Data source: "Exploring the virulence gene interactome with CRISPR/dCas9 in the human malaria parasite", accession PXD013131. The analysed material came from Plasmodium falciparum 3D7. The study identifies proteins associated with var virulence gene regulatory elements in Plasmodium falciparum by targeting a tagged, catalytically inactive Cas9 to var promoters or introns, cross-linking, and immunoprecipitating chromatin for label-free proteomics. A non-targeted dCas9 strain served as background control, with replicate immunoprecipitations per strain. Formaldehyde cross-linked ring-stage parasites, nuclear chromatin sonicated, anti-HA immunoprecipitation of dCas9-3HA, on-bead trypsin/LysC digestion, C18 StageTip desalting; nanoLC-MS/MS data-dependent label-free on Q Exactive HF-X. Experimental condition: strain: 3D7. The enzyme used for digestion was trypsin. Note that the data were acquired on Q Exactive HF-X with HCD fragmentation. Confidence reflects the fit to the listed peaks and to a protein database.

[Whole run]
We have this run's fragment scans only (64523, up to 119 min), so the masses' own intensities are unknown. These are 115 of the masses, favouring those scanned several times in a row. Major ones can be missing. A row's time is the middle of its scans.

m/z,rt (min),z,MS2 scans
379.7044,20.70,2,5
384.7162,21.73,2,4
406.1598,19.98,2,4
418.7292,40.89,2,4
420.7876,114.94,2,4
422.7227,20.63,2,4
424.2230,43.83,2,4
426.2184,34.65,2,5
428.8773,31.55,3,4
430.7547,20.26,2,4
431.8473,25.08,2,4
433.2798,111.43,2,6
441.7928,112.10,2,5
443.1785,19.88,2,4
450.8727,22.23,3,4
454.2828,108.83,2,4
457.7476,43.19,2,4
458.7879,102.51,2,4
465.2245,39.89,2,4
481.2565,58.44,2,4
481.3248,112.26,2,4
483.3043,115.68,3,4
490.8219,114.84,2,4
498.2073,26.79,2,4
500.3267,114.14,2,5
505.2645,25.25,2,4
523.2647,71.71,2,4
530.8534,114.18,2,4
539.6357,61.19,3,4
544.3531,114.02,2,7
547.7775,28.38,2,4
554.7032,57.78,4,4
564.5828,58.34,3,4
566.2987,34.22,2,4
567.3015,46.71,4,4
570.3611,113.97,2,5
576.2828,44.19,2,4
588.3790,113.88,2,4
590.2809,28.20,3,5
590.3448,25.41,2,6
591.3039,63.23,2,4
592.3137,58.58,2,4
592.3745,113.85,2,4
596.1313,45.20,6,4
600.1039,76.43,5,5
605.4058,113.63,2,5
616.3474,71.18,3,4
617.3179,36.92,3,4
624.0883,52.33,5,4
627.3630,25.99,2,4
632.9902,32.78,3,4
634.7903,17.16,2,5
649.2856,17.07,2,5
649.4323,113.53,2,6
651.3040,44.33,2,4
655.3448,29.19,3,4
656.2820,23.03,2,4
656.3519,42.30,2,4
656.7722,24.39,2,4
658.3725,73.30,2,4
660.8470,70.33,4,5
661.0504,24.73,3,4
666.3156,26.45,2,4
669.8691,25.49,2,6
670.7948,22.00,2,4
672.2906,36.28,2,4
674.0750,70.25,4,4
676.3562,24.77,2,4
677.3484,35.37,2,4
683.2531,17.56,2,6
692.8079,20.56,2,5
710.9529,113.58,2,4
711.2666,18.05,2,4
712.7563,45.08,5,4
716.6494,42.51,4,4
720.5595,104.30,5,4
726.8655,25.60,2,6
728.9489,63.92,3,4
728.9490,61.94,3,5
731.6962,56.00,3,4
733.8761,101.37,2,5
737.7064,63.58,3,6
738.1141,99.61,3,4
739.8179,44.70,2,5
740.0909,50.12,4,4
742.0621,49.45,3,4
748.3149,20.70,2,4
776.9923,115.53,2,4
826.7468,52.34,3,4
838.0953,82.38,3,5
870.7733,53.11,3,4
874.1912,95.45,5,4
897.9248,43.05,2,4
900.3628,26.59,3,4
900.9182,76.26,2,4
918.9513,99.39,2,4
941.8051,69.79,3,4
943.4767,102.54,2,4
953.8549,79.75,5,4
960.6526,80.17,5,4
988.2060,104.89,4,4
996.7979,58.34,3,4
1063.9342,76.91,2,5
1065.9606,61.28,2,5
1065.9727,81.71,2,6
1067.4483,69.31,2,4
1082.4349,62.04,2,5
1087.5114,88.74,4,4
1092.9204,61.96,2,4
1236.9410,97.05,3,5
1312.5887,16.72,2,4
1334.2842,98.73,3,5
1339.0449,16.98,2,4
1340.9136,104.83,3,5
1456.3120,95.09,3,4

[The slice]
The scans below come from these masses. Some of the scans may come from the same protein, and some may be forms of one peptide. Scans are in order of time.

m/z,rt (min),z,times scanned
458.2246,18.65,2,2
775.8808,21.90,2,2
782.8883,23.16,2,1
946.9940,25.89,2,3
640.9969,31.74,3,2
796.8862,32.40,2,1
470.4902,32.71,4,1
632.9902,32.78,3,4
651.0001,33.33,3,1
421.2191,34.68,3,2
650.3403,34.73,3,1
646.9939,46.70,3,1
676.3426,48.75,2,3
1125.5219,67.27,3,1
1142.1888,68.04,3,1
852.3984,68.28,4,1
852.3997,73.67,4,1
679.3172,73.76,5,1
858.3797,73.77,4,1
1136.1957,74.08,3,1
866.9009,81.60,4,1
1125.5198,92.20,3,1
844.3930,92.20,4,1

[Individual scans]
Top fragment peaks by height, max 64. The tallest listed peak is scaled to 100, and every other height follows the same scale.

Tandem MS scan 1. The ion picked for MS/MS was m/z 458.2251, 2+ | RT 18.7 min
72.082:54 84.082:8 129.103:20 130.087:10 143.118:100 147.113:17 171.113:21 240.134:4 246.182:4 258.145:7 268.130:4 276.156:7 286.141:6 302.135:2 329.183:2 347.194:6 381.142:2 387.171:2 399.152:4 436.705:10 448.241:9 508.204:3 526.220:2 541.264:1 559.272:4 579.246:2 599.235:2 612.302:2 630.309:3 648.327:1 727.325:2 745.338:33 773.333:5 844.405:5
Match: AVDAE[Dehydrated]TAEK (probable)
Protein: Immunoglobulin G-binding protein G (spg, P06654, Streptococcus sp.), a common contaminant
Interpreted peaks: 143.12 is a2 | 72.08 is immonium V | 745.34 is y7 | 171.11 is b2 | 129.10 is y1-H2O | 147.11 is y1 | 130.09 is y1-NH3 | 448.24 is y4 | 84.08 is immonium K-NH3 | 276.16 is y2 | 258.15 is a3 | 347.19 is y3 | 286.14 is b3 | 844.41 is y8 | 559.27 is y5 | 399.15 is int. DAE[Dehydrated]T | 268.13 is b3-H2O | 630.31 is y6 | 612.30 is y6-H2O | 329.18 is y3-H2O | 727.33 is y7-H2O | 302.14 is int. TAE | 541.26 is y5-H2O

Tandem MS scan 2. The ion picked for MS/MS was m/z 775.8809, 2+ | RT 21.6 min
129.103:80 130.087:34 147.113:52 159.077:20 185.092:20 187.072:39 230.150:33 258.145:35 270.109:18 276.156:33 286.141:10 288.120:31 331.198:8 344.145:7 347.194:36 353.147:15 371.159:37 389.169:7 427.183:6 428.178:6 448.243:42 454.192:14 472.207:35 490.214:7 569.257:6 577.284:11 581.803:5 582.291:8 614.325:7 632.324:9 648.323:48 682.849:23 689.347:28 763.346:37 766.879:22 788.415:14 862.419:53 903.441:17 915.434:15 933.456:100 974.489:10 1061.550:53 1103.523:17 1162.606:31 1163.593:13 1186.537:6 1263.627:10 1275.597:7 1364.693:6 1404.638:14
Relative to scan 1, the neutral mass is about 635.31 Da heavier. Shared peaks include that scan's y1, y2, y3 and y4.
Match: GETTTKAVDAETAEK (secure)
Protein: Immunoglobulin G-binding protein G (spg, P06654, Streptococcus sp.), a common contaminant
Interpreted peaks: 933.46 is y9 | 129.10 is y1-H2O | 862.42 is y8 | 1061.55 is y10 | 147.11 is y1 | 648.32 is y6 | 448.24 is y4 | 187.07 is b2 | 763.35 is y7 | 371.16 is b4-H2O | 347.19 is y3 | 472.21 is b5-H2O | 258.15 is y2-H2O | 130.09 is y1-NH3 | 230.15 is int. TK | 276.16 is y2 | 1162.61 is y11 | 288.12 is b3 | 689.35 is b7 | 682.85 is y13^2 | 766.88 is p-H2O^2 | 159.08 is a2 | 270.11 is b3-H2O | 903.44 is b9 | 1103.52 is b11 | 915.43 is y9-H2O | 788.42 is b8 | 1404.64 is b14 | 577.28 is y5 | 974.49 is b10 | 286.14 is int. AVD | 632.32 is y12^2 | 331.20 is int. TTK | 1275.60 is b13 | 389.17 is b4 | 490.21 is b5 | 1364.69 is y13 | 581.80 is y11^2

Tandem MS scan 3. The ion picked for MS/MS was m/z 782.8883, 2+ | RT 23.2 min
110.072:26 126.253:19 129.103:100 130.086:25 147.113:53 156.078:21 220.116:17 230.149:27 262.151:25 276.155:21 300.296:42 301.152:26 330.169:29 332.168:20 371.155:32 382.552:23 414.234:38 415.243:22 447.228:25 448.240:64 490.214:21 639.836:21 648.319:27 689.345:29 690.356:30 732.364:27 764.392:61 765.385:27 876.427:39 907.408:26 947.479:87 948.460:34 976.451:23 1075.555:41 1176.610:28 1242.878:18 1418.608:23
Match: no confident match

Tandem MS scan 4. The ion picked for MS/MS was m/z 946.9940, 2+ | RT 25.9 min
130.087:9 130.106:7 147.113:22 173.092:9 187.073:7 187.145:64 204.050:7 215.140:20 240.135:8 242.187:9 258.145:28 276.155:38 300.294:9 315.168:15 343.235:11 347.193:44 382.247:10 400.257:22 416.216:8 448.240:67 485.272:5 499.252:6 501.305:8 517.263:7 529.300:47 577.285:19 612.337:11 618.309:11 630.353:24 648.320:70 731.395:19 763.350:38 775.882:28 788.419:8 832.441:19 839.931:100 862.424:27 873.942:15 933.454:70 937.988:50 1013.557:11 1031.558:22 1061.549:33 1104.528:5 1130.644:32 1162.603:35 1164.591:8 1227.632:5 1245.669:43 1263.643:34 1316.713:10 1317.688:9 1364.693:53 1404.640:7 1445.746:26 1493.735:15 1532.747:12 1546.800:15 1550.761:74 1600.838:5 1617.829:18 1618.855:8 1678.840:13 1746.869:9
Relative to scan 2, this peptide measures about 342.23 Da heavier. Shared peaks include scan 2's y5, y6, y7, y8, y9, y10, y11 and y13. Shifted by that mass: scan 2's b2 to 529.30 (b5 here), b3 to 630.35 (b6 here), b4 to 731.40 (b7 here), b5 to 832.44 (b8 here), b8 to 1130.64 (b11 here).
Match: TLKGETTTKAVDAETAEK (secure)
Protein: Immunoglobulin G-binding protein G (spg, P06654, Streptococcus sp.), a common contaminant
Interpreted peaks: 839.93 is y16^2 | 1550.76 is y15 | 648.32 is y6 | 933.45 is y9 | 448.24 is y4 | 187.15 is a2 | 1364.69 is y13 | 937.99 is p-H2O^2 | 529.30 is b5 | 347.19 is y3 | 1245.67 is b12 | 276.16 is y2 | 763.35 is y7 | 1162.60 is y11 | 1263.64 is y12 | 1061.55 is y10 | 1130.64 is b11 | 258.15 is y2-H2O | 775.88 is y15^2 | 862.42 is y8 | 1445.75 is b14 | 630.35 is b6 | 147.11 is y1 | 400.26 is b4 | 215.14 is b2 | 731.40 is b7 | 832.44 is b8 | 577.29 is y5 | 1617.83 is b16 | 873.94 is b17^2 | 1546.80 is b15 | 315.17 is int. KGE | 1493.74 is y14 | 1678.84 is y16 | 1532.75 is y15-H2O | 343.24 is b3 | 1013.56 is b10-H2O | 612.34 is b6-H2O | 1316.71 is b13 | 382.25 is b4-H2O | 242.19 is int. LK | 173.09 is int. TA | 1746.87 is b17 | 130.09 is y1-NH3 | 416.22 is int. KGET | 501.31 is a5 | 187.07 is int. GE

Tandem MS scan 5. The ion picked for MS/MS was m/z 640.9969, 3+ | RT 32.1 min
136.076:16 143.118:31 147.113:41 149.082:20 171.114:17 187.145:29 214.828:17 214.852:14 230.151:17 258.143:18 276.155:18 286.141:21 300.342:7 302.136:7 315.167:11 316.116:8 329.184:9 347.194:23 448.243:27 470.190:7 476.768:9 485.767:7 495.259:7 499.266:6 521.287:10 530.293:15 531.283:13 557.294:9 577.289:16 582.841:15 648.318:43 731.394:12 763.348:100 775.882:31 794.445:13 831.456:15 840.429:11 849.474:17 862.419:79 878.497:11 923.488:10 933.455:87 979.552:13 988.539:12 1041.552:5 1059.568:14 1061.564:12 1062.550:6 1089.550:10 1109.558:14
Against scan 4, the neutral mass is about 28.00 Da heavier. The peaks in common include that scan's y4, y5, y6, y7, y8, y9, y10 and y15^2. Shifted by that mass: scan 4's b5 to 557.29.
Match: [Formyl]-TLKGETTTKAVDAETAEK (favoured); alternatively TLKGETTTK[Formyl]AVDAETAEK (outside chance); alternatively TLK[Formyl]GETTTKAVDAETAEK (outside chance)
Localization is not certain.
Protein: Immunoglobulin G-binding protein G (spg, P06654, Streptococcus sp.), a common contaminant
Interpreted peaks for the leading candidate: 763.35 is y7 | 933.46 is y9 | 862.42 is y8 | 648.32 is y6 | 147.11 is y1 | 775.88 is y15^2 | 143.12 is int. AV-CO | 448.24 is y4 | 347.19 is y3 | 286.14 is int. AVD | 276.16 is y2 | 258.14 is y2-H2O | 230.15 is int. TK | 171.11 is int. AV | 577.29 is y5 | 530.29 is b10^2 | 1059.57 is b10 | 531.28 is y10^2 | 1061.56 is y10 | 988.54 is b9 | 315.17 is int. KGE | 521.29 is b10-H2O^2 | 329.18 is y3-H2O | 557.29 is b5 | 316.12 is int. DAE | 302.14 is int. AET | 485.77 is b9-H2O^2 | 1041.55 is b10-H2O

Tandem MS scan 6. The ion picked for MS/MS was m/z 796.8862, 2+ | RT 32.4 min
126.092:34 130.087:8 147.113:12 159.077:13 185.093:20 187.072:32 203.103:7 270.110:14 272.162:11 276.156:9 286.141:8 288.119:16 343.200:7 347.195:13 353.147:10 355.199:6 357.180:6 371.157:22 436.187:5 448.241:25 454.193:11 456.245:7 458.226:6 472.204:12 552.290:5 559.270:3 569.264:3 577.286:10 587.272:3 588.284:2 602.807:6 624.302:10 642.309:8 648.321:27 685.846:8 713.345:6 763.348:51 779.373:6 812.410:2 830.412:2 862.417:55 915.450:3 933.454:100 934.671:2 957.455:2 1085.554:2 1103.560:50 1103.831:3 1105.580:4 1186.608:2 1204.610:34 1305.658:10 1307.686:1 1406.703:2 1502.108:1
Compared with scan 2, this peptide measures about 42.01 Da heavier. Shared peaks include that scan's y2, y3, y4, y5, y6, y7, y8 and y9. Shifted by that mass, divided by the ion's charge: that scan's y10 to 1103.56, y11 to 1204.61, y11^2 to 602.81, y13 to 1406.70.
Match: GETTTK[Acetyl]AVDAETAEK (probable)
Protein: Immunoglobulin G-binding protein G (spg, P06654, Streptococcus sp.), a common contaminant
Interpreted peaks: 933.45 is y9 | 862.42 is y8 | 763.35 is y7 | 1103.56 is y10 | 1204.61 is y11 | 126.09 is immonium K(ac)-NH3 | 187.07 is b2 | 648.32 is y6 | 448.24 is y4 | 371.16 is b4-H2O | 185.09 is int. TT-H2O | 288.12 is b3 | 270.11 is b3-H2O | 159.08 is a2 | 347.20 is y3 | 472.20 is b5-H2O | 147.11 is y1 | 272.16 is int. TK[Acetyl] | 1305.66 is y12 | 577.29 is y5 | 276.16 is y2 | 130.09 is y1-NH3 | 642.31 is b6-H2O | 286.14 is int. AVD | 203.10 is int. TT | 456.25 is int. K[Acetyl]AVD | 343.20 is int. TK[Acetyl]A | 602.81 is y11^2 | 458.23 is y9-H2O^2 | 357.18 is b7-H2O^2 | 713.35 is b7-H2O | 915.45 is y9-H2O | 559.27 is y5-H2O | 1085.55 is y10-H2O | 812.41 is b8-H2O | 1406.70 is y13 | 1186.61 is y11-H2O

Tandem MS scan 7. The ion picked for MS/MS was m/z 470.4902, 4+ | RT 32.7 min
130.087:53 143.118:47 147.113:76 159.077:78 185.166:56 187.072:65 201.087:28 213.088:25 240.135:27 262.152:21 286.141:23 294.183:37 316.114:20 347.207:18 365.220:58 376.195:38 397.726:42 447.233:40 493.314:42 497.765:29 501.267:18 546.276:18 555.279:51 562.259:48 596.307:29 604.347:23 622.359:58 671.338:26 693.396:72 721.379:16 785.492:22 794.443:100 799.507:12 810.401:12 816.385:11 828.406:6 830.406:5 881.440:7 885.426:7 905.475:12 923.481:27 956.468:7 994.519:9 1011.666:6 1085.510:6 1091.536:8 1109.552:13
Match: GET[Dehydrated]TTKAVDAETAEKAFK (outside chance); alternatively GETTT[Dehydrated]KAVDAETAEKAFK (outside chance); alternatively GETT[Dehydrated]TKAVDAETAEKAFK (outside chance)
Localization is not certain.
Protein: Immunoglobulin G-binding protein G (spg, P06654, Streptococcus sp.), a common contaminant, if the peptide is right
Interpreted peaks for the leading candidate: 794.44 is y7 | 159.08 is a2 | 147.11 is y1 | 693.40 is y6 | 187.07 is b2 | 622.36 is y5 | 365.22 is y3 | 130.09 is y1-NH3 | 555.28 is y10^2 | 397.73 is y7^2 | 493.31 is y4 | 294.18 is y2 | 596.31 is y11-NH3^2 | 497.77 is y9^2 | 201.09 is int. AE | 923.48 is y8 | 671.34 is b7 | 213.09 is int. ET[Dehydrated] | 604.35 is y5-H2O | 286.14 is int. T[Dehydrated]TT | 316.11 is int. DAE | 546.28 is y10-H2O^2 | 347.21 is y3-H2O | 1109.55 is y10 | 905.48 is y8-H2O | 994.52 is y9 | 1091.54 is y10-H2O | 956.47 is b10 | 885.43 is b9 | 1085.51 is b11

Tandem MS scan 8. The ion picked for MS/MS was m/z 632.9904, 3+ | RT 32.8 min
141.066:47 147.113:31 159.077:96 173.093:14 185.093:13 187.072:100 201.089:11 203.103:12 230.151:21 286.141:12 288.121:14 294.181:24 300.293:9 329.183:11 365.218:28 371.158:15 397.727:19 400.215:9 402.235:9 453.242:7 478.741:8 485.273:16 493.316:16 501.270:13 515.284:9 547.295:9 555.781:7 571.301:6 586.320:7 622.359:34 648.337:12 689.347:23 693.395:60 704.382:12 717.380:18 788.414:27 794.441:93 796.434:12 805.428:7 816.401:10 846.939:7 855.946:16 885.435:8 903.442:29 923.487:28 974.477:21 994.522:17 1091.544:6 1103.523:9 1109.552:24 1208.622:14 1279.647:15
Against scan 2, the neutral mass is about 346.20 Da heavier. Shared peaks include that scan's b2, b3, b7, b8, b9, b10, b11 and y1. Shifted by that mass: scan 2's y2 to 622.36 (y5 here), y3 to 693.40 (y6 here), y4 to 794.44 (y7 here), y5 to 923.49 (y8 here), y6 to 994.52 (y9 here).
Match: GETTTKAVDAETAEKAFK (secure)
Protein: Immunoglobulin G-binding protein G (spg, P06654, Streptococcus sp.), a common contaminant
Interpreted peaks: 187.07 is b2 | 159.08 is a2 | 794.44 is y7 | 693.40 is y6 | 622.36 is y5 | 147.11 is y1 | 903.44 is b9 | 365.22 is y3 | 923.49 is y8 | 788.41 is b8 | 1109.55 is y10 | 294.18 is y2 | 689.35 is b7 | 974.48 is b10 | 230.15 is int. TK | 397.73 is y7^2 | 994.52 is y9 | 493.32 is y4 | 855.95 is y16^2 | 371.16 is b4-H2O | 1279.65 is y12 | 1208.62 is y11 | 288.12 is b3 | 173.09 is int. TA | 185.09 is int. TT-H2O | 286.14 is int. AVD | 203.10 is int. TT | 704.38 is y13^2 | 201.09 is int. AE | 329.18 is int. AEK | 1103.52 is b11 | 402.24 is int. TTKA | 885.44 is b9-H2O | 478.74 is b10-H2O^2 | 846.94 is y16-H2O^2 | 805.43 is y15^2 | 453.24 is y8-H2O^2 | 1091.54 is y10-H2O

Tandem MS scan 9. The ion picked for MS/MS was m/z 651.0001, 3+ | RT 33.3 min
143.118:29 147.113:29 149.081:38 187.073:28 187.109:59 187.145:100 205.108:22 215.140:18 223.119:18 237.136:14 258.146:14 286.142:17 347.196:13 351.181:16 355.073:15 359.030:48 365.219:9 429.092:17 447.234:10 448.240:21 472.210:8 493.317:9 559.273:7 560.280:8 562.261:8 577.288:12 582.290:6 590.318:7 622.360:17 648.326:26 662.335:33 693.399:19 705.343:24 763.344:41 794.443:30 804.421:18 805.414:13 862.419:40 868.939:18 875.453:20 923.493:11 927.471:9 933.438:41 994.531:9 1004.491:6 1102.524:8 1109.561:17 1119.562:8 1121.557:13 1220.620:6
Compared with scan 4, this peptide measures about 58.01 Da heavier. The peaks in common include scan 4's b2, y1, y3, y4, y5, y6, y7 and y8. Moved by the same mass, divided by the ion's charge: that scan's y10 to 1119.56, y11 to 1220.62, y16^2 to 868.94.
Match: TLKGETTTK[Carboxymethyl]AVDAETAEK (favoured)
Protein: Immunoglobulin G-binding protein G (spg, P06654, Streptococcus sp.), a common contaminant, if the peptide is right
Interpreted peaks: 187.15 is a2 | 763.34 is y7 | 862.42 is y8 | 147.11 is y1 | 648.33 is y6 | 448.24 is y4 | 215.14 is b2 | 868.94 is y16^2 | 286.14 is int. AVD | 258.15 is y2-H2O | 347.20 is y3 | 577.29 is y5 | 560.28 is y10^2 | 1119.56 is y10 | 1102.52 is y10-NH3 | 559.27 is y5-H2O | 1220.62 is y11

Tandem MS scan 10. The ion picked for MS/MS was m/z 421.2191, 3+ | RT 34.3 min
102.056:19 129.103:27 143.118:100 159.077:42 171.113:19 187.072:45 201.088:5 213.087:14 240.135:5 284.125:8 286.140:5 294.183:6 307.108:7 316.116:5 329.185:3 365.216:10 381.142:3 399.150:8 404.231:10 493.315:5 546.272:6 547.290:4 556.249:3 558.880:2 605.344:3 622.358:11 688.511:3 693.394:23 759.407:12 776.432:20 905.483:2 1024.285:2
Relative to scan 1, the neutral mass is about 346.20 Da heavier. Shared peaks include scan 1's b2 and b3. Moved by the same mass: scan 1's y1 to 493.32 (y4 here), y2 to 622.36 (y5 here), y3 to 693.39 (y6 here), y5 to 905.48 (y8 here).
Match: AVDAET[Dehydrated]AEKAFK (probable)
Protein: Immunoglobulin G-binding protein G (spg, P06654, Streptococcus sp.), a common contaminant
Interpreted peaks: 143.12 is a2 | 187.07 is int. DA | 159.08 is int. DA-CO | 129.10 is y1-H2O | 693.39 is y6 | 776.43 is y7 | 102.06 is immonium E | 171.11 is b2 | 213.09 is int. ET[Dehydrated] | 759.41 is y7-NH3 | 622.36 is y5 | 365.22 is y3 | 284.13 is int. AET[Dehydrated] | 399.15 is int. DAET[Dehydrated] | 294.18 is y2 | 546.27 is y10^2 | 286.14 is b3 | 493.32 is y4 | 201.09 is int. AE | 316.12 is int. DAE | 329.19 is int. AEK | 905.48 is y8

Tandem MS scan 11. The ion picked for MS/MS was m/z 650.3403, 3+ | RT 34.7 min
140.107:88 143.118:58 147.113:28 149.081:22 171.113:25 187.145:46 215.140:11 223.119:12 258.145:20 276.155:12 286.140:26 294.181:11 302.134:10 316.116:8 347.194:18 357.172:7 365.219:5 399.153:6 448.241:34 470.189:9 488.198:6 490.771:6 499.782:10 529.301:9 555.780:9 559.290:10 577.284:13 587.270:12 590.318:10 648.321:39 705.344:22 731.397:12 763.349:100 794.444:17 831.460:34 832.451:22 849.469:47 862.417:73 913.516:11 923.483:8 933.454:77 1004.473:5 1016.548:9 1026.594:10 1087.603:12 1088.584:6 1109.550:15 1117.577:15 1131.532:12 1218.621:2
Compared with scan 4, the neutral mass is about 56.03 Da heavier. Recurring here: that scan's y2, y3, y4, y5, y6, y7, y8 and y9. Shifted by that mass: scan 4's y10 to 1117.58, y11 to 1218.62.
Match: TLKGETTTK[Propionyl]AVDAETAEK (probable)
Protein: Immunoglobulin G-binding protein G (spg, P06654, Streptococcus sp.), a common contaminant
Interpreted peaks: 763.35 is y7 | 933.45 is y9 | 862.42 is y8 | 143.12 is int. AV-CO | 187.15 is a2 | 648.32 is y6 | 448.24 is y4 | 147.11 is y1 | 286.14 is int. AVD | 171.11 is int. AV | 258.15 is y2-H2O | 347.19 is y3 | 1117.58 is y10 | 577.28 is y5 | 1087.60 is b10 | 276.16 is y2 | 731.40 is b7 | 215.14 is b2 | 499.78 is b9-H2O^2 | 559.29 is y10^2 | 302.13 is int. AET | 529.30 is b5 | 316.12 is int. DAE | 1218.62 is y11

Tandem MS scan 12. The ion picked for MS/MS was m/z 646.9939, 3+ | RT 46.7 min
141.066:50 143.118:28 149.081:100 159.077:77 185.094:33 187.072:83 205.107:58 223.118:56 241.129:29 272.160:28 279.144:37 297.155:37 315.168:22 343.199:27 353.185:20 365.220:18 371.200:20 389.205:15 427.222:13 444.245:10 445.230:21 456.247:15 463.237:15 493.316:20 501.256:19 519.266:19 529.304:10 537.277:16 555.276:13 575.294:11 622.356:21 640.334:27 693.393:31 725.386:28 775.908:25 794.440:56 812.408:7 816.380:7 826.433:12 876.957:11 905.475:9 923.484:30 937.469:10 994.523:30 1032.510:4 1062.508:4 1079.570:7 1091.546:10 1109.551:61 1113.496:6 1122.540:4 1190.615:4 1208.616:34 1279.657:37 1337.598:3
Against scan 8, the neutral mass is about 42.01 Da heavier. Shared peaks include that scan's y5, y6, y7, y8, y9, y10, y11 and y12. Shifted by that mass, divided by the ion's charge: scan 8's y13^2 to 725.39, y15^2 to 826.43, y16^2 to 876.96.
Match: GETTTK[Acetyl]AVDAETAEKAFK (probable)
Protein: Immunoglobulin G-binding protein G (spg, P06654, Streptococcus sp.), a common contaminant
Interpreted peaks: 187.07 is b2 | 159.08 is a2 | 1109.55 is y10 | 794.44 is y7 | 1279.66 is y12 | 1208.62 is y11 | 693.39 is y6 | 994.52 is y9 | 923.48 is y8 | 272.16 is int. TK[Acetyl] | 143.12 is immonium K(ac) | 725.39 is y13^2 | 640.33 is y12^2 | 343.20 is int. TK[Acetyl]A | 775.91 is y14^2 | 622.36 is y5 | 493.32 is y4 | 365.22 is y3 | 456.25 is int. K[Acetyl]AVD | 389.21 is y7-NH3^2 | 555.28 is y10^2 | 826.43 is y15^2 | 876.96 is y16^2 | 1091.55 is y10-H2O | 444.25 is int. TTK[Acetyl]A | 905.48 is y8-H2O | 812.41 is b8-H2O | 1190.62 is y11-H2O

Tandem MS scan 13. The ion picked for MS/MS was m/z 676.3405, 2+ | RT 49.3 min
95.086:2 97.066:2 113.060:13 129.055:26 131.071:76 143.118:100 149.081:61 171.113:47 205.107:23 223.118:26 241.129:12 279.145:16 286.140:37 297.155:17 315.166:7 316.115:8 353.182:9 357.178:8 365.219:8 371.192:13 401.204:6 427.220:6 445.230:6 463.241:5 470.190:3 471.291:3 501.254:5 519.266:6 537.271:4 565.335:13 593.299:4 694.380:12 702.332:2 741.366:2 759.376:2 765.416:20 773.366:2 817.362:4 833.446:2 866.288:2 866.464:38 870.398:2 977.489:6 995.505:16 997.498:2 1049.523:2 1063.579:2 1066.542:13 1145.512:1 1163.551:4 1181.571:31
Against scan 10, the neutral mass is about 90.03 Da heavier. The peaks in common include scan 10's b2, b3 and y3. Moved by the same mass: that scan's y7 to 866.46, y8 to 995.51.
Match: AVDAETAEK[Lactyl]AFK (favoured)
Protein: Immunoglobulin G-binding protein G (spg, P06654, Streptococcus sp.), a common contaminant, if the peptide is right
Interpreted peaks: 143.12 is a2 | 171.11 is b2 | 866.46 is y7 | 286.14 is b3 | 1181.57 is y10 | 765.42 is y6 | 995.51 is y8 | 1066.54 is y9 | 565.34 is y4 | 694.38 is y5 | 316.12 is int. DAE | 365.22 is y3 | 357.18 is b4 | 401.20 is int. AEK[Lactyl] | 977.49 is y8-H2O | 1163.55 is y10-H2O | 1049.52 is y9-NH3

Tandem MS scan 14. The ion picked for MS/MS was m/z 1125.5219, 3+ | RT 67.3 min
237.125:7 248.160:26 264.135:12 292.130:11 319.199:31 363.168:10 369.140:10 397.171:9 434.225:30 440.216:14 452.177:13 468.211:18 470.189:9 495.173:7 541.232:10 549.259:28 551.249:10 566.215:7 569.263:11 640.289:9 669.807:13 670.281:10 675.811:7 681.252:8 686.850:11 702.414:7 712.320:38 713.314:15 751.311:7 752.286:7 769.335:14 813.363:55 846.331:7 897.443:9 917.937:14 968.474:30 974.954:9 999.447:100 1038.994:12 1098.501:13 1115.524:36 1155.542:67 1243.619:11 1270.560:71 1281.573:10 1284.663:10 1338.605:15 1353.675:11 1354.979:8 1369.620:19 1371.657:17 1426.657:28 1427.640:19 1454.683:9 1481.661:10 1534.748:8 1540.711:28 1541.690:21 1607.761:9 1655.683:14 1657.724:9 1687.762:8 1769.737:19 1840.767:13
Match: AVD[Dehydrated]AETAEKAFKQYANDNGVDGVWTYDDATK (uncertain); alternatively AVDAE[Dehydrated]TAEKAFKQYANDNGVDGVWTYDDATK (outside chance); alternatively AVDAET[Dehydrated]AEKAFKQYANDNGVDGVWTYDDATK (outside chance)
Localization is not certain.
Protein: Immunoglobulin G-binding protein G (spg, P06654, Streptococcus sp.), a common contaminant
Interpreted peaks for the leading candidate: 999.45 is y8 | 1270.56 is y11 | 1155.54 is y10 | 813.36 is y7 | 712.32 is y6 | 1115.52 is b11 | 319.20 is y3 | 434.23 is y4 | 968.47 is b10 | 1540.71 is y14 | 1426.66 is y13 | 549.26 is y5 | 248.16 is y2 | 1769.74 is y16 | 1369.62 is y12 | 468.21 is b5 | 440.22 is b9-H2O^2 | 769.34 is b8 | 917.94 is b17^2 | 1840.77 is y17 | 1098.50 is y9 | 264.14 is int. QY-CO | 1243.62 is b12 | 292.13 is int. QY | 1353.68 is b13-H2O | 569.26 is b6 | 1281.57 is b24^2 | 363.17 is int. QYA | 551.25 is b6-H2O | 897.44 is b9 | 974.95 is b18^2 | 397.17 is int. VD[Dehydrated]AE | 640.29 is b7 | 1534.75 is b14 | 751.31 is b8-H2O | 495.17 is int. TYDD

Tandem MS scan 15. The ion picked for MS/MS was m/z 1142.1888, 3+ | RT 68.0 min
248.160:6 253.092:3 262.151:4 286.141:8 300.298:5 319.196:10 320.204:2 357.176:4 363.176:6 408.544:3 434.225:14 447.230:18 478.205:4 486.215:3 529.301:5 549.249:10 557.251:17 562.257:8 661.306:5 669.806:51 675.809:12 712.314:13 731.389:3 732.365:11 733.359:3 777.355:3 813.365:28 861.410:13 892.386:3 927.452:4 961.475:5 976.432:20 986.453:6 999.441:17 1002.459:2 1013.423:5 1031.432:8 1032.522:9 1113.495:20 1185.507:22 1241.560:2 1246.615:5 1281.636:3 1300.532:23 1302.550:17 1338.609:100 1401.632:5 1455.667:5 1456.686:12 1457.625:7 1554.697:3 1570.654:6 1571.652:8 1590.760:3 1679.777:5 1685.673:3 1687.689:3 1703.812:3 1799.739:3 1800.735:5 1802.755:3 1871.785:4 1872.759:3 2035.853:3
Match: AVDAETAEKAFKQYANDNGVDGVW[Dioxidation]TYDDATK (probable)
Protein: Immunoglobulin G-binding protein G (spg, P06654, Streptococcus sp.), a common contaminant
Interpreted peaks: 813.37 is y7 | 1302.55 is y11 | 434.23 is y4 | 712.31 is y6 | 319.20 is y3 | 549.25 is y5 | 286.14 is b3 | 1031.43 is y8 | 248.16 is y2 | 1401.63 is y12 | 1013.42 is y8-H2O | 357.18 is b4 | 892.39 is y16-H2O^2 | 1554.70 is y14-H2O | 486.22 is b5 | 1687.69 is y15 | 1872.76 is y17 | 2035.85 is y18

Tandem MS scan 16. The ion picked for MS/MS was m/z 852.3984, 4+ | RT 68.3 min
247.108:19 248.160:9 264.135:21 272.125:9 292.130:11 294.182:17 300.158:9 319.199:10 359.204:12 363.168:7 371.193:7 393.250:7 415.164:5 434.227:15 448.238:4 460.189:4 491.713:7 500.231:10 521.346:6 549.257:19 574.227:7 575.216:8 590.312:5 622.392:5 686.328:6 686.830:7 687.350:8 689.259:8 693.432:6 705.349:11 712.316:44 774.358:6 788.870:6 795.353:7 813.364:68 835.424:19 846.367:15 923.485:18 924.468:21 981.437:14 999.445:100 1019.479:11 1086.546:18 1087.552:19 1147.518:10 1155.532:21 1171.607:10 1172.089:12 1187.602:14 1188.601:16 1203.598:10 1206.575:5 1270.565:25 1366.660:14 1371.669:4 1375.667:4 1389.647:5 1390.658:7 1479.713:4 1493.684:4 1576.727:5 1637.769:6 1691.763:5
Match: unassigned

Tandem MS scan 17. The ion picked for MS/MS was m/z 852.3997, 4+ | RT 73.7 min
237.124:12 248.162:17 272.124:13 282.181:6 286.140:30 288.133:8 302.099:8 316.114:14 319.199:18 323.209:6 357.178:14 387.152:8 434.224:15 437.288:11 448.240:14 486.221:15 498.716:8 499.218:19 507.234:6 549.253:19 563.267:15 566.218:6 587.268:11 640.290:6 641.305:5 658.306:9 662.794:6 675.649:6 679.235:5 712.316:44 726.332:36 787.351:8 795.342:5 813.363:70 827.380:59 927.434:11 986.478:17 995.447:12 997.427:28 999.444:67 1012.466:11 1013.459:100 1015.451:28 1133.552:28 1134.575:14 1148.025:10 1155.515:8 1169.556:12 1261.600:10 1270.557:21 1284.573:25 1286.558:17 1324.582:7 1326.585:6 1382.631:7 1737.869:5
Match: unidentified

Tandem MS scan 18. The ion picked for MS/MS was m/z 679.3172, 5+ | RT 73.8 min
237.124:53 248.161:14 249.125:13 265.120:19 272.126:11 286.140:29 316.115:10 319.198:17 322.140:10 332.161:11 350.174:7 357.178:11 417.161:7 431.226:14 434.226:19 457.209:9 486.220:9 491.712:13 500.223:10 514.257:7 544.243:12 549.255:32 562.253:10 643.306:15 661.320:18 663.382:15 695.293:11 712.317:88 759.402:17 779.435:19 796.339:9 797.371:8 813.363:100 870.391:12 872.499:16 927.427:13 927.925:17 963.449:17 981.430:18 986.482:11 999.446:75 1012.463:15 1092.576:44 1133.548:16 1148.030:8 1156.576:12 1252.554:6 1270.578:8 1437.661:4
Against scan 15, this peptide measures about 31.99 Da lighter. Recurring here: scan 15's b4, b5, y2, y3, y4, y5, y6 and y7. Moved by the same mass: that scan's y8 to 999.45.
Match: AVDAETAEKAFKQYANDNGVDGVWTYDDATK (secure)
Protein: Immunoglobulin G-binding protein G (spg, P06654, Streptococcus sp.), a common contaminant
Interpreted peaks: 813.36 is y7 | 712.32 is y6 | 999.45 is y8 | 237.12 is int. TY-CO | 549.26 is y5 | 286.14 is b3 | 265.12 is int. TY | 434.23 is y4 | 981.43 is y8-H2O | 319.20 is y3 | 1133.55 is b11 | 1012.46 is b19^2 | 248.16 is y2 | 491.71 is y8-NH3^2 | 357.18 is b4 | 272.13 is int. GVD | 986.48 is b10 | 695.29 is y6-NH3 | 316.12 is int. DAE | 500.22 is y8^2 | 796.34 is y7-NH3 | 486.22 is b5 | 1148.03 is b22^2 | 417.16 is int. DAET | 1252.55 is y11-H2O

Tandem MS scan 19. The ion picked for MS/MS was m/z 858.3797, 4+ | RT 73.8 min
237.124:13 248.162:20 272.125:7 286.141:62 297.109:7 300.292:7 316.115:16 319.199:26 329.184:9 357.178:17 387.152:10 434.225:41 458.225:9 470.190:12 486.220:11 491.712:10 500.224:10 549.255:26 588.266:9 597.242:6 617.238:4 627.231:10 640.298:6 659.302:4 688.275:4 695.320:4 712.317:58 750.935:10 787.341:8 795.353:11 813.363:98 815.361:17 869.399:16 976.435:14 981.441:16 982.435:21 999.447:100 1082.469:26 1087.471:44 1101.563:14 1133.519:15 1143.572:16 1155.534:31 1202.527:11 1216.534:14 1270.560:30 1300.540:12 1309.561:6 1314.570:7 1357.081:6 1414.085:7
Compared with scan 18, this peptide measures about 37.94 Da heavier. Shared peaks include scan 18's y2, y3, y4, y5, y6, y7, y8 and y8^2.
Match: AVDAETAEKAFKQYANDNGVDGVWTYDDATK with a calcium ion in place of two protons (+37.947 Da) (unlocalised) (probable)
Protein: Immunoglobulin G-binding protein G (spg, P06654, Streptococcus sp.), a common contaminant
Interpreted peaks: 999.45 is y8 | 813.36 is y7 | 286.14 is b3 | 712.32 is y6 | 1087.47 is y29^3 | 434.23 is y4 | 1155.53 is y10 | 1270.56 is y11 | 319.20 is y3 | 549.26 is y5 | 982.44 is y26^3 | 248.16 is y2 | 357.18 is b4 | 981.44 is y8-H2O | 316.12 is int. DAE | 1216.53 is b23^2 | 795.35 is y7-H2O | 486.22 is b5 | 500.22 is y8^2 | 491.71 is y8-NH3^2 | 458.23 is b9^2 | 329.18 is a4 | 787.34 is b8 | 272.13 is int. GVD | 640.30 is b7-H2O

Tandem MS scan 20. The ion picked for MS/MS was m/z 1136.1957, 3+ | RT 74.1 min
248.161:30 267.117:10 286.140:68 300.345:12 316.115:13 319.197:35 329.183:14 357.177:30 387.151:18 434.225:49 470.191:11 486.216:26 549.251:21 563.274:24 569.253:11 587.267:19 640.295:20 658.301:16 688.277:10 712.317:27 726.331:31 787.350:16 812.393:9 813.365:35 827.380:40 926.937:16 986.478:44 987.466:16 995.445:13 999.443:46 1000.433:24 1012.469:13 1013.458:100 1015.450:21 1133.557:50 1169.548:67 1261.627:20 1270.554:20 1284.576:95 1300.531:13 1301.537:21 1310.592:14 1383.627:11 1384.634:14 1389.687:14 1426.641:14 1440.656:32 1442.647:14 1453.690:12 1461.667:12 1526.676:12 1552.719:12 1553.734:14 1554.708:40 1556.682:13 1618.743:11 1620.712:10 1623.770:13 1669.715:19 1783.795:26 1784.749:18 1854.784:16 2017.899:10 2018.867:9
Match: unknown

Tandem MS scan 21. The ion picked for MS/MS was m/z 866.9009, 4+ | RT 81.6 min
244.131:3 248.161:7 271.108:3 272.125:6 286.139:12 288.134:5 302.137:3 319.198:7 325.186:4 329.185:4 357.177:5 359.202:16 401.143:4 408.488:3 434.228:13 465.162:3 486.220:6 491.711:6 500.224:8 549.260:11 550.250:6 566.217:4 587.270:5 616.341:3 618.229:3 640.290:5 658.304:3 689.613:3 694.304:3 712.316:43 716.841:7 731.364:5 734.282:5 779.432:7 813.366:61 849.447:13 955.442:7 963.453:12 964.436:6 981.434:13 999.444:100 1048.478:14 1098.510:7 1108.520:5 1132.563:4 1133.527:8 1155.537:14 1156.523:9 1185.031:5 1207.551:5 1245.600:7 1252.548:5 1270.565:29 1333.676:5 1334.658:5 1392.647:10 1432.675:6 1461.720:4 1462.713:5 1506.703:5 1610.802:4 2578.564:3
Relative to scan 18, this peptide measures about 72.02 Da heavier. The peaks in common include scan 18's y2, y3, y4, y5, y6, y7, y8 and y8^2. Shifted by that mass, divided by the ion's charge: scan 18's b19^2 to 1048.48.
Match: AVDAETAEKAFK[Lactyl]QYANDNGVDGVWTYDDATK (uncertain); alternatively AVDAETAEK[Lactyl]AFKQYANDNGVDGVWTYDDATK (outside chance)
Localization is not certain.
Protein: Immunoglobulin G-binding protein G (spg, P06654, Streptococcus sp.), a common contaminant, if the peptide is right
Interpreted peaks for the leading candidate: 999.44 is y8 | 813.37 is y7 | 712.32 is y6 | 1270.57 is y11 | 1048.48 is b19^2 | 1155.54 is y10 | 981.43 is y8-H2O | 434.23 is y4 | 286.14 is b3 | 549.26 is y5 | 500.22 is y8^2 | 1098.51 is y9 | 248.16 is y2 | 319.20 is y3 | 491.71 is y8-NH3^2 | 272.13 is int. GVD | 486.22 is b5 | 288.13 is int. WT | 587.27 is b6 | 1252.55 is y11-H2O | 357.18 is b4 | 731.36 is b13^2 | 1462.71 is b13 M+1 | 1333.68 is b12 | 640.29 is b7-H2O | 1461.72 is b13 | 329.19 is a4 | 401.14 is int. NDNG | 302.14 is int. AET | 658.30 is b7 | 465.16 is int. YDDA | 694.30 is y6-H2O

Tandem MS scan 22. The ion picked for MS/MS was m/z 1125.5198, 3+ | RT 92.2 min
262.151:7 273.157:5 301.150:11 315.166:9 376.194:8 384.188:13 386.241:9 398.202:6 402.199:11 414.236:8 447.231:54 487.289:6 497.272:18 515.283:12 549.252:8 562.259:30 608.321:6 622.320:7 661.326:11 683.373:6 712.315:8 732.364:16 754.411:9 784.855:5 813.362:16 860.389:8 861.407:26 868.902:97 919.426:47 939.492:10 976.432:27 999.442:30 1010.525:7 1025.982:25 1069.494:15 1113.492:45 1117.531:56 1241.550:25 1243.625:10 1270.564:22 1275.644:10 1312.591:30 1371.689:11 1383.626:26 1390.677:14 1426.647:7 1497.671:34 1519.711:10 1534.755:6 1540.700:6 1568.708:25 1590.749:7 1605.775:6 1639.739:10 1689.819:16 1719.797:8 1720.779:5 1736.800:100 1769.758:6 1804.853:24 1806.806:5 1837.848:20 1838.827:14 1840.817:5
Match: AVD[Dehydrated]AETAEKAFKQYANDNGVDGVWTYDDATK (outside chance); alternatively AVDAE[Dehydrated]TAEKAFKQYANDNGVDGVWTYDDATK (outside chance); alternatively AVDAETAE[Dehydrated]KAFKQYANDNGVDGVWTYDDATK (outside chance); alternatively AVDAET[Dehydrated]AEKAFKQYANDNGVDGVWTYDDATK (outside chance)
Localization is not certain.
Protein: Immunoglobulin G-binding protein G (spg, P06654, Streptococcus sp.), a common contaminant, if the peptide is right
Interpreted peaks for the leading candidate: 999.44 is y8 | 1270.56 is y11 | 813.36 is y7 | 1371.69 is b13 | 1243.63 is b12 | 712.32 is y6 | 549.25 is y5 | 622.32 is b12^2 | 1426.65 is y13 | 1769.76 is y16 | 1540.70 is y14 | 1534.76 is b14

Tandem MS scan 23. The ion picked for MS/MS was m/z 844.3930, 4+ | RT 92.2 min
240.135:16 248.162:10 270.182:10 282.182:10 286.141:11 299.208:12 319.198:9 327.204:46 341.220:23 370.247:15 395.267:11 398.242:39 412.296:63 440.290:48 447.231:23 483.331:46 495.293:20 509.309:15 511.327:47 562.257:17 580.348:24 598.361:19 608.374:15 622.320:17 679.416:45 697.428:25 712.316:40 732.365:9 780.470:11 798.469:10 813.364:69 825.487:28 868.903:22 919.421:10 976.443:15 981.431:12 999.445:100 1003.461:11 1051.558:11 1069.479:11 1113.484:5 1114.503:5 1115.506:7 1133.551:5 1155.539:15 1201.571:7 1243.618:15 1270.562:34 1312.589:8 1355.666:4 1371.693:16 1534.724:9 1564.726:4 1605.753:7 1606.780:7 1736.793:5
Match: AVDAE[Dehydrated]TAEKAFKQYANDNGVDGVWTYDDATK (outside chance); alternatively AVDAETAE[Dehydrated]KAFKQYANDNGVDGVWTYDDATK (outside chance); alternatively AVDAET[Dehydrated]AEKAFKQYANDNGVDGVWTYDDATK (outside chance); alternatively AVDAETAEKAFKQYAND[Dehydrated]NGVDGVWTYDDATK (outside chance)
Localization is not certain.
Protein: Immunoglobulin G-binding protein G (spg, P06654, Streptococcus sp.), a common contaminant, if the peptide is right
Interpreted peaks for the leading candidate: 999.45 is y8 | 813.36 is y7 | 712.32 is y6 | 1270.56 is y11 | 622.32 is b12^2 | 1371.69 is b13 | 1155.54 is y10 | 981.43 is y8-H2O | 286.14 is b3 | 1003.46 is b19^2 | 248.16 is y2 | 319.20 is y3

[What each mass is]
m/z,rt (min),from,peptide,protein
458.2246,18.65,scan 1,AVDAE[Dehydrated]TAEK,"spg of Streptococcus sp., a contaminant"
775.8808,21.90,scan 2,GETTTKAVDAETAEK,"spg of Streptococcus sp., a contaminant"
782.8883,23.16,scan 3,unlabelled,-
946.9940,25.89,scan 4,TLKGETTTKAVDAETAEK,"spg of Streptococcus sp., a contaminant"
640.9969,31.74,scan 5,[Formyl]-TLKGETTTKAVDAETAEK (site uncertain),"spg of Streptococcus sp., a contaminant"
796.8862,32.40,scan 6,GETTTK[Acetyl]AVDAETAEK,"spg of Streptococcus sp., a contaminant"
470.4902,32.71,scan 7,GET[Dehydrated]TTKAVDAETAEKAFK (only a guess),"spg of Streptococcus sp., a contaminant, if the peptide is right"
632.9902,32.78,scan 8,GETTTKAVDAETAEKAFK,"spg of Streptococcus sp., a contaminant"
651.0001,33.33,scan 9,TLKGETTTK[Carboxymethyl]AVDAETAEK (uncertain),"spg of Streptococcus sp., a contaminant, if the peptide is right"
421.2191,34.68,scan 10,AVDAET[Dehydrated]AEKAFK,"spg of Streptococcus sp., a contaminant"
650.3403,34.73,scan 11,TLKGETTTK[Propionyl]AVDAETAEK,"spg of Streptococcus sp., a contaminant"
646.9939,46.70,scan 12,GETTTK[Acetyl]AVDAETAEKAFK,"spg of Streptococcus sp., a contaminant"
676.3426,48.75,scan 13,AVDAETAEK[Lactyl]AFK (uncertain),"spg of Streptococcus sp., a contaminant, if the peptide is right"
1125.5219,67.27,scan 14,AVD[Dehydrated]AETAEKAFKQYANDNGVDGVWTYDDATK (site uncertain),"spg of Streptococcus sp., a contaminant"
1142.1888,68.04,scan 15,AVDAETAEKAFKQYANDNGVDGVW[Dioxidation]TYDDATK,"spg of Streptococcus sp., a contaminant"
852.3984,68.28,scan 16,unlabelled,-
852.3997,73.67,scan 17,unlabelled,-
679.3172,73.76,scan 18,AVDAETAEKAFKQYANDNGVDGVWTYDDATK,"spg of Streptococcus sp., a contaminant"
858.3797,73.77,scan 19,"AVDAETAEKAFKQYANDNGVDGVWTYDDATK and a calcium ion in place of two protons (+37.947 Da), position not fixed by the fragments","spg of Streptococcus sp., a contaminant"
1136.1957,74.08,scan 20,unlabelled,-
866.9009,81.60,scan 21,AVDAETAEKAFK[Lactyl]QYANDNGVDGVWTYDDATK (uncertain),"spg of Streptococcus sp., a contaminant, if the peptide is right"
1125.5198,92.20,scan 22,AVD[Dehydrated]AETAEKAFKQYANDNGVDGVWTYDDATK (only a guess),"spg of Streptococcus sp., a contaminant, if the peptide is right"
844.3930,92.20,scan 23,AVDAE[Dehydrated]TAEKAFKQYANDNGVDGVWTYDDATK (only a guess),"spg of Streptococcus sp., a contaminant, if the peptide is right"

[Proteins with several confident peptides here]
- Scans 1, 2, 4, 5, 6, 8, 10, 11, 12, 14, 15, 18 and 19: 6 peptides of Immunoglobulin G-binding protein G (spg, P06654, Streptococcus sp.), a common contaminant. These scans cover residues 307-346 of its 448 residues. Scans 7, 9, 13, 21, 22 and 23 may belong here too.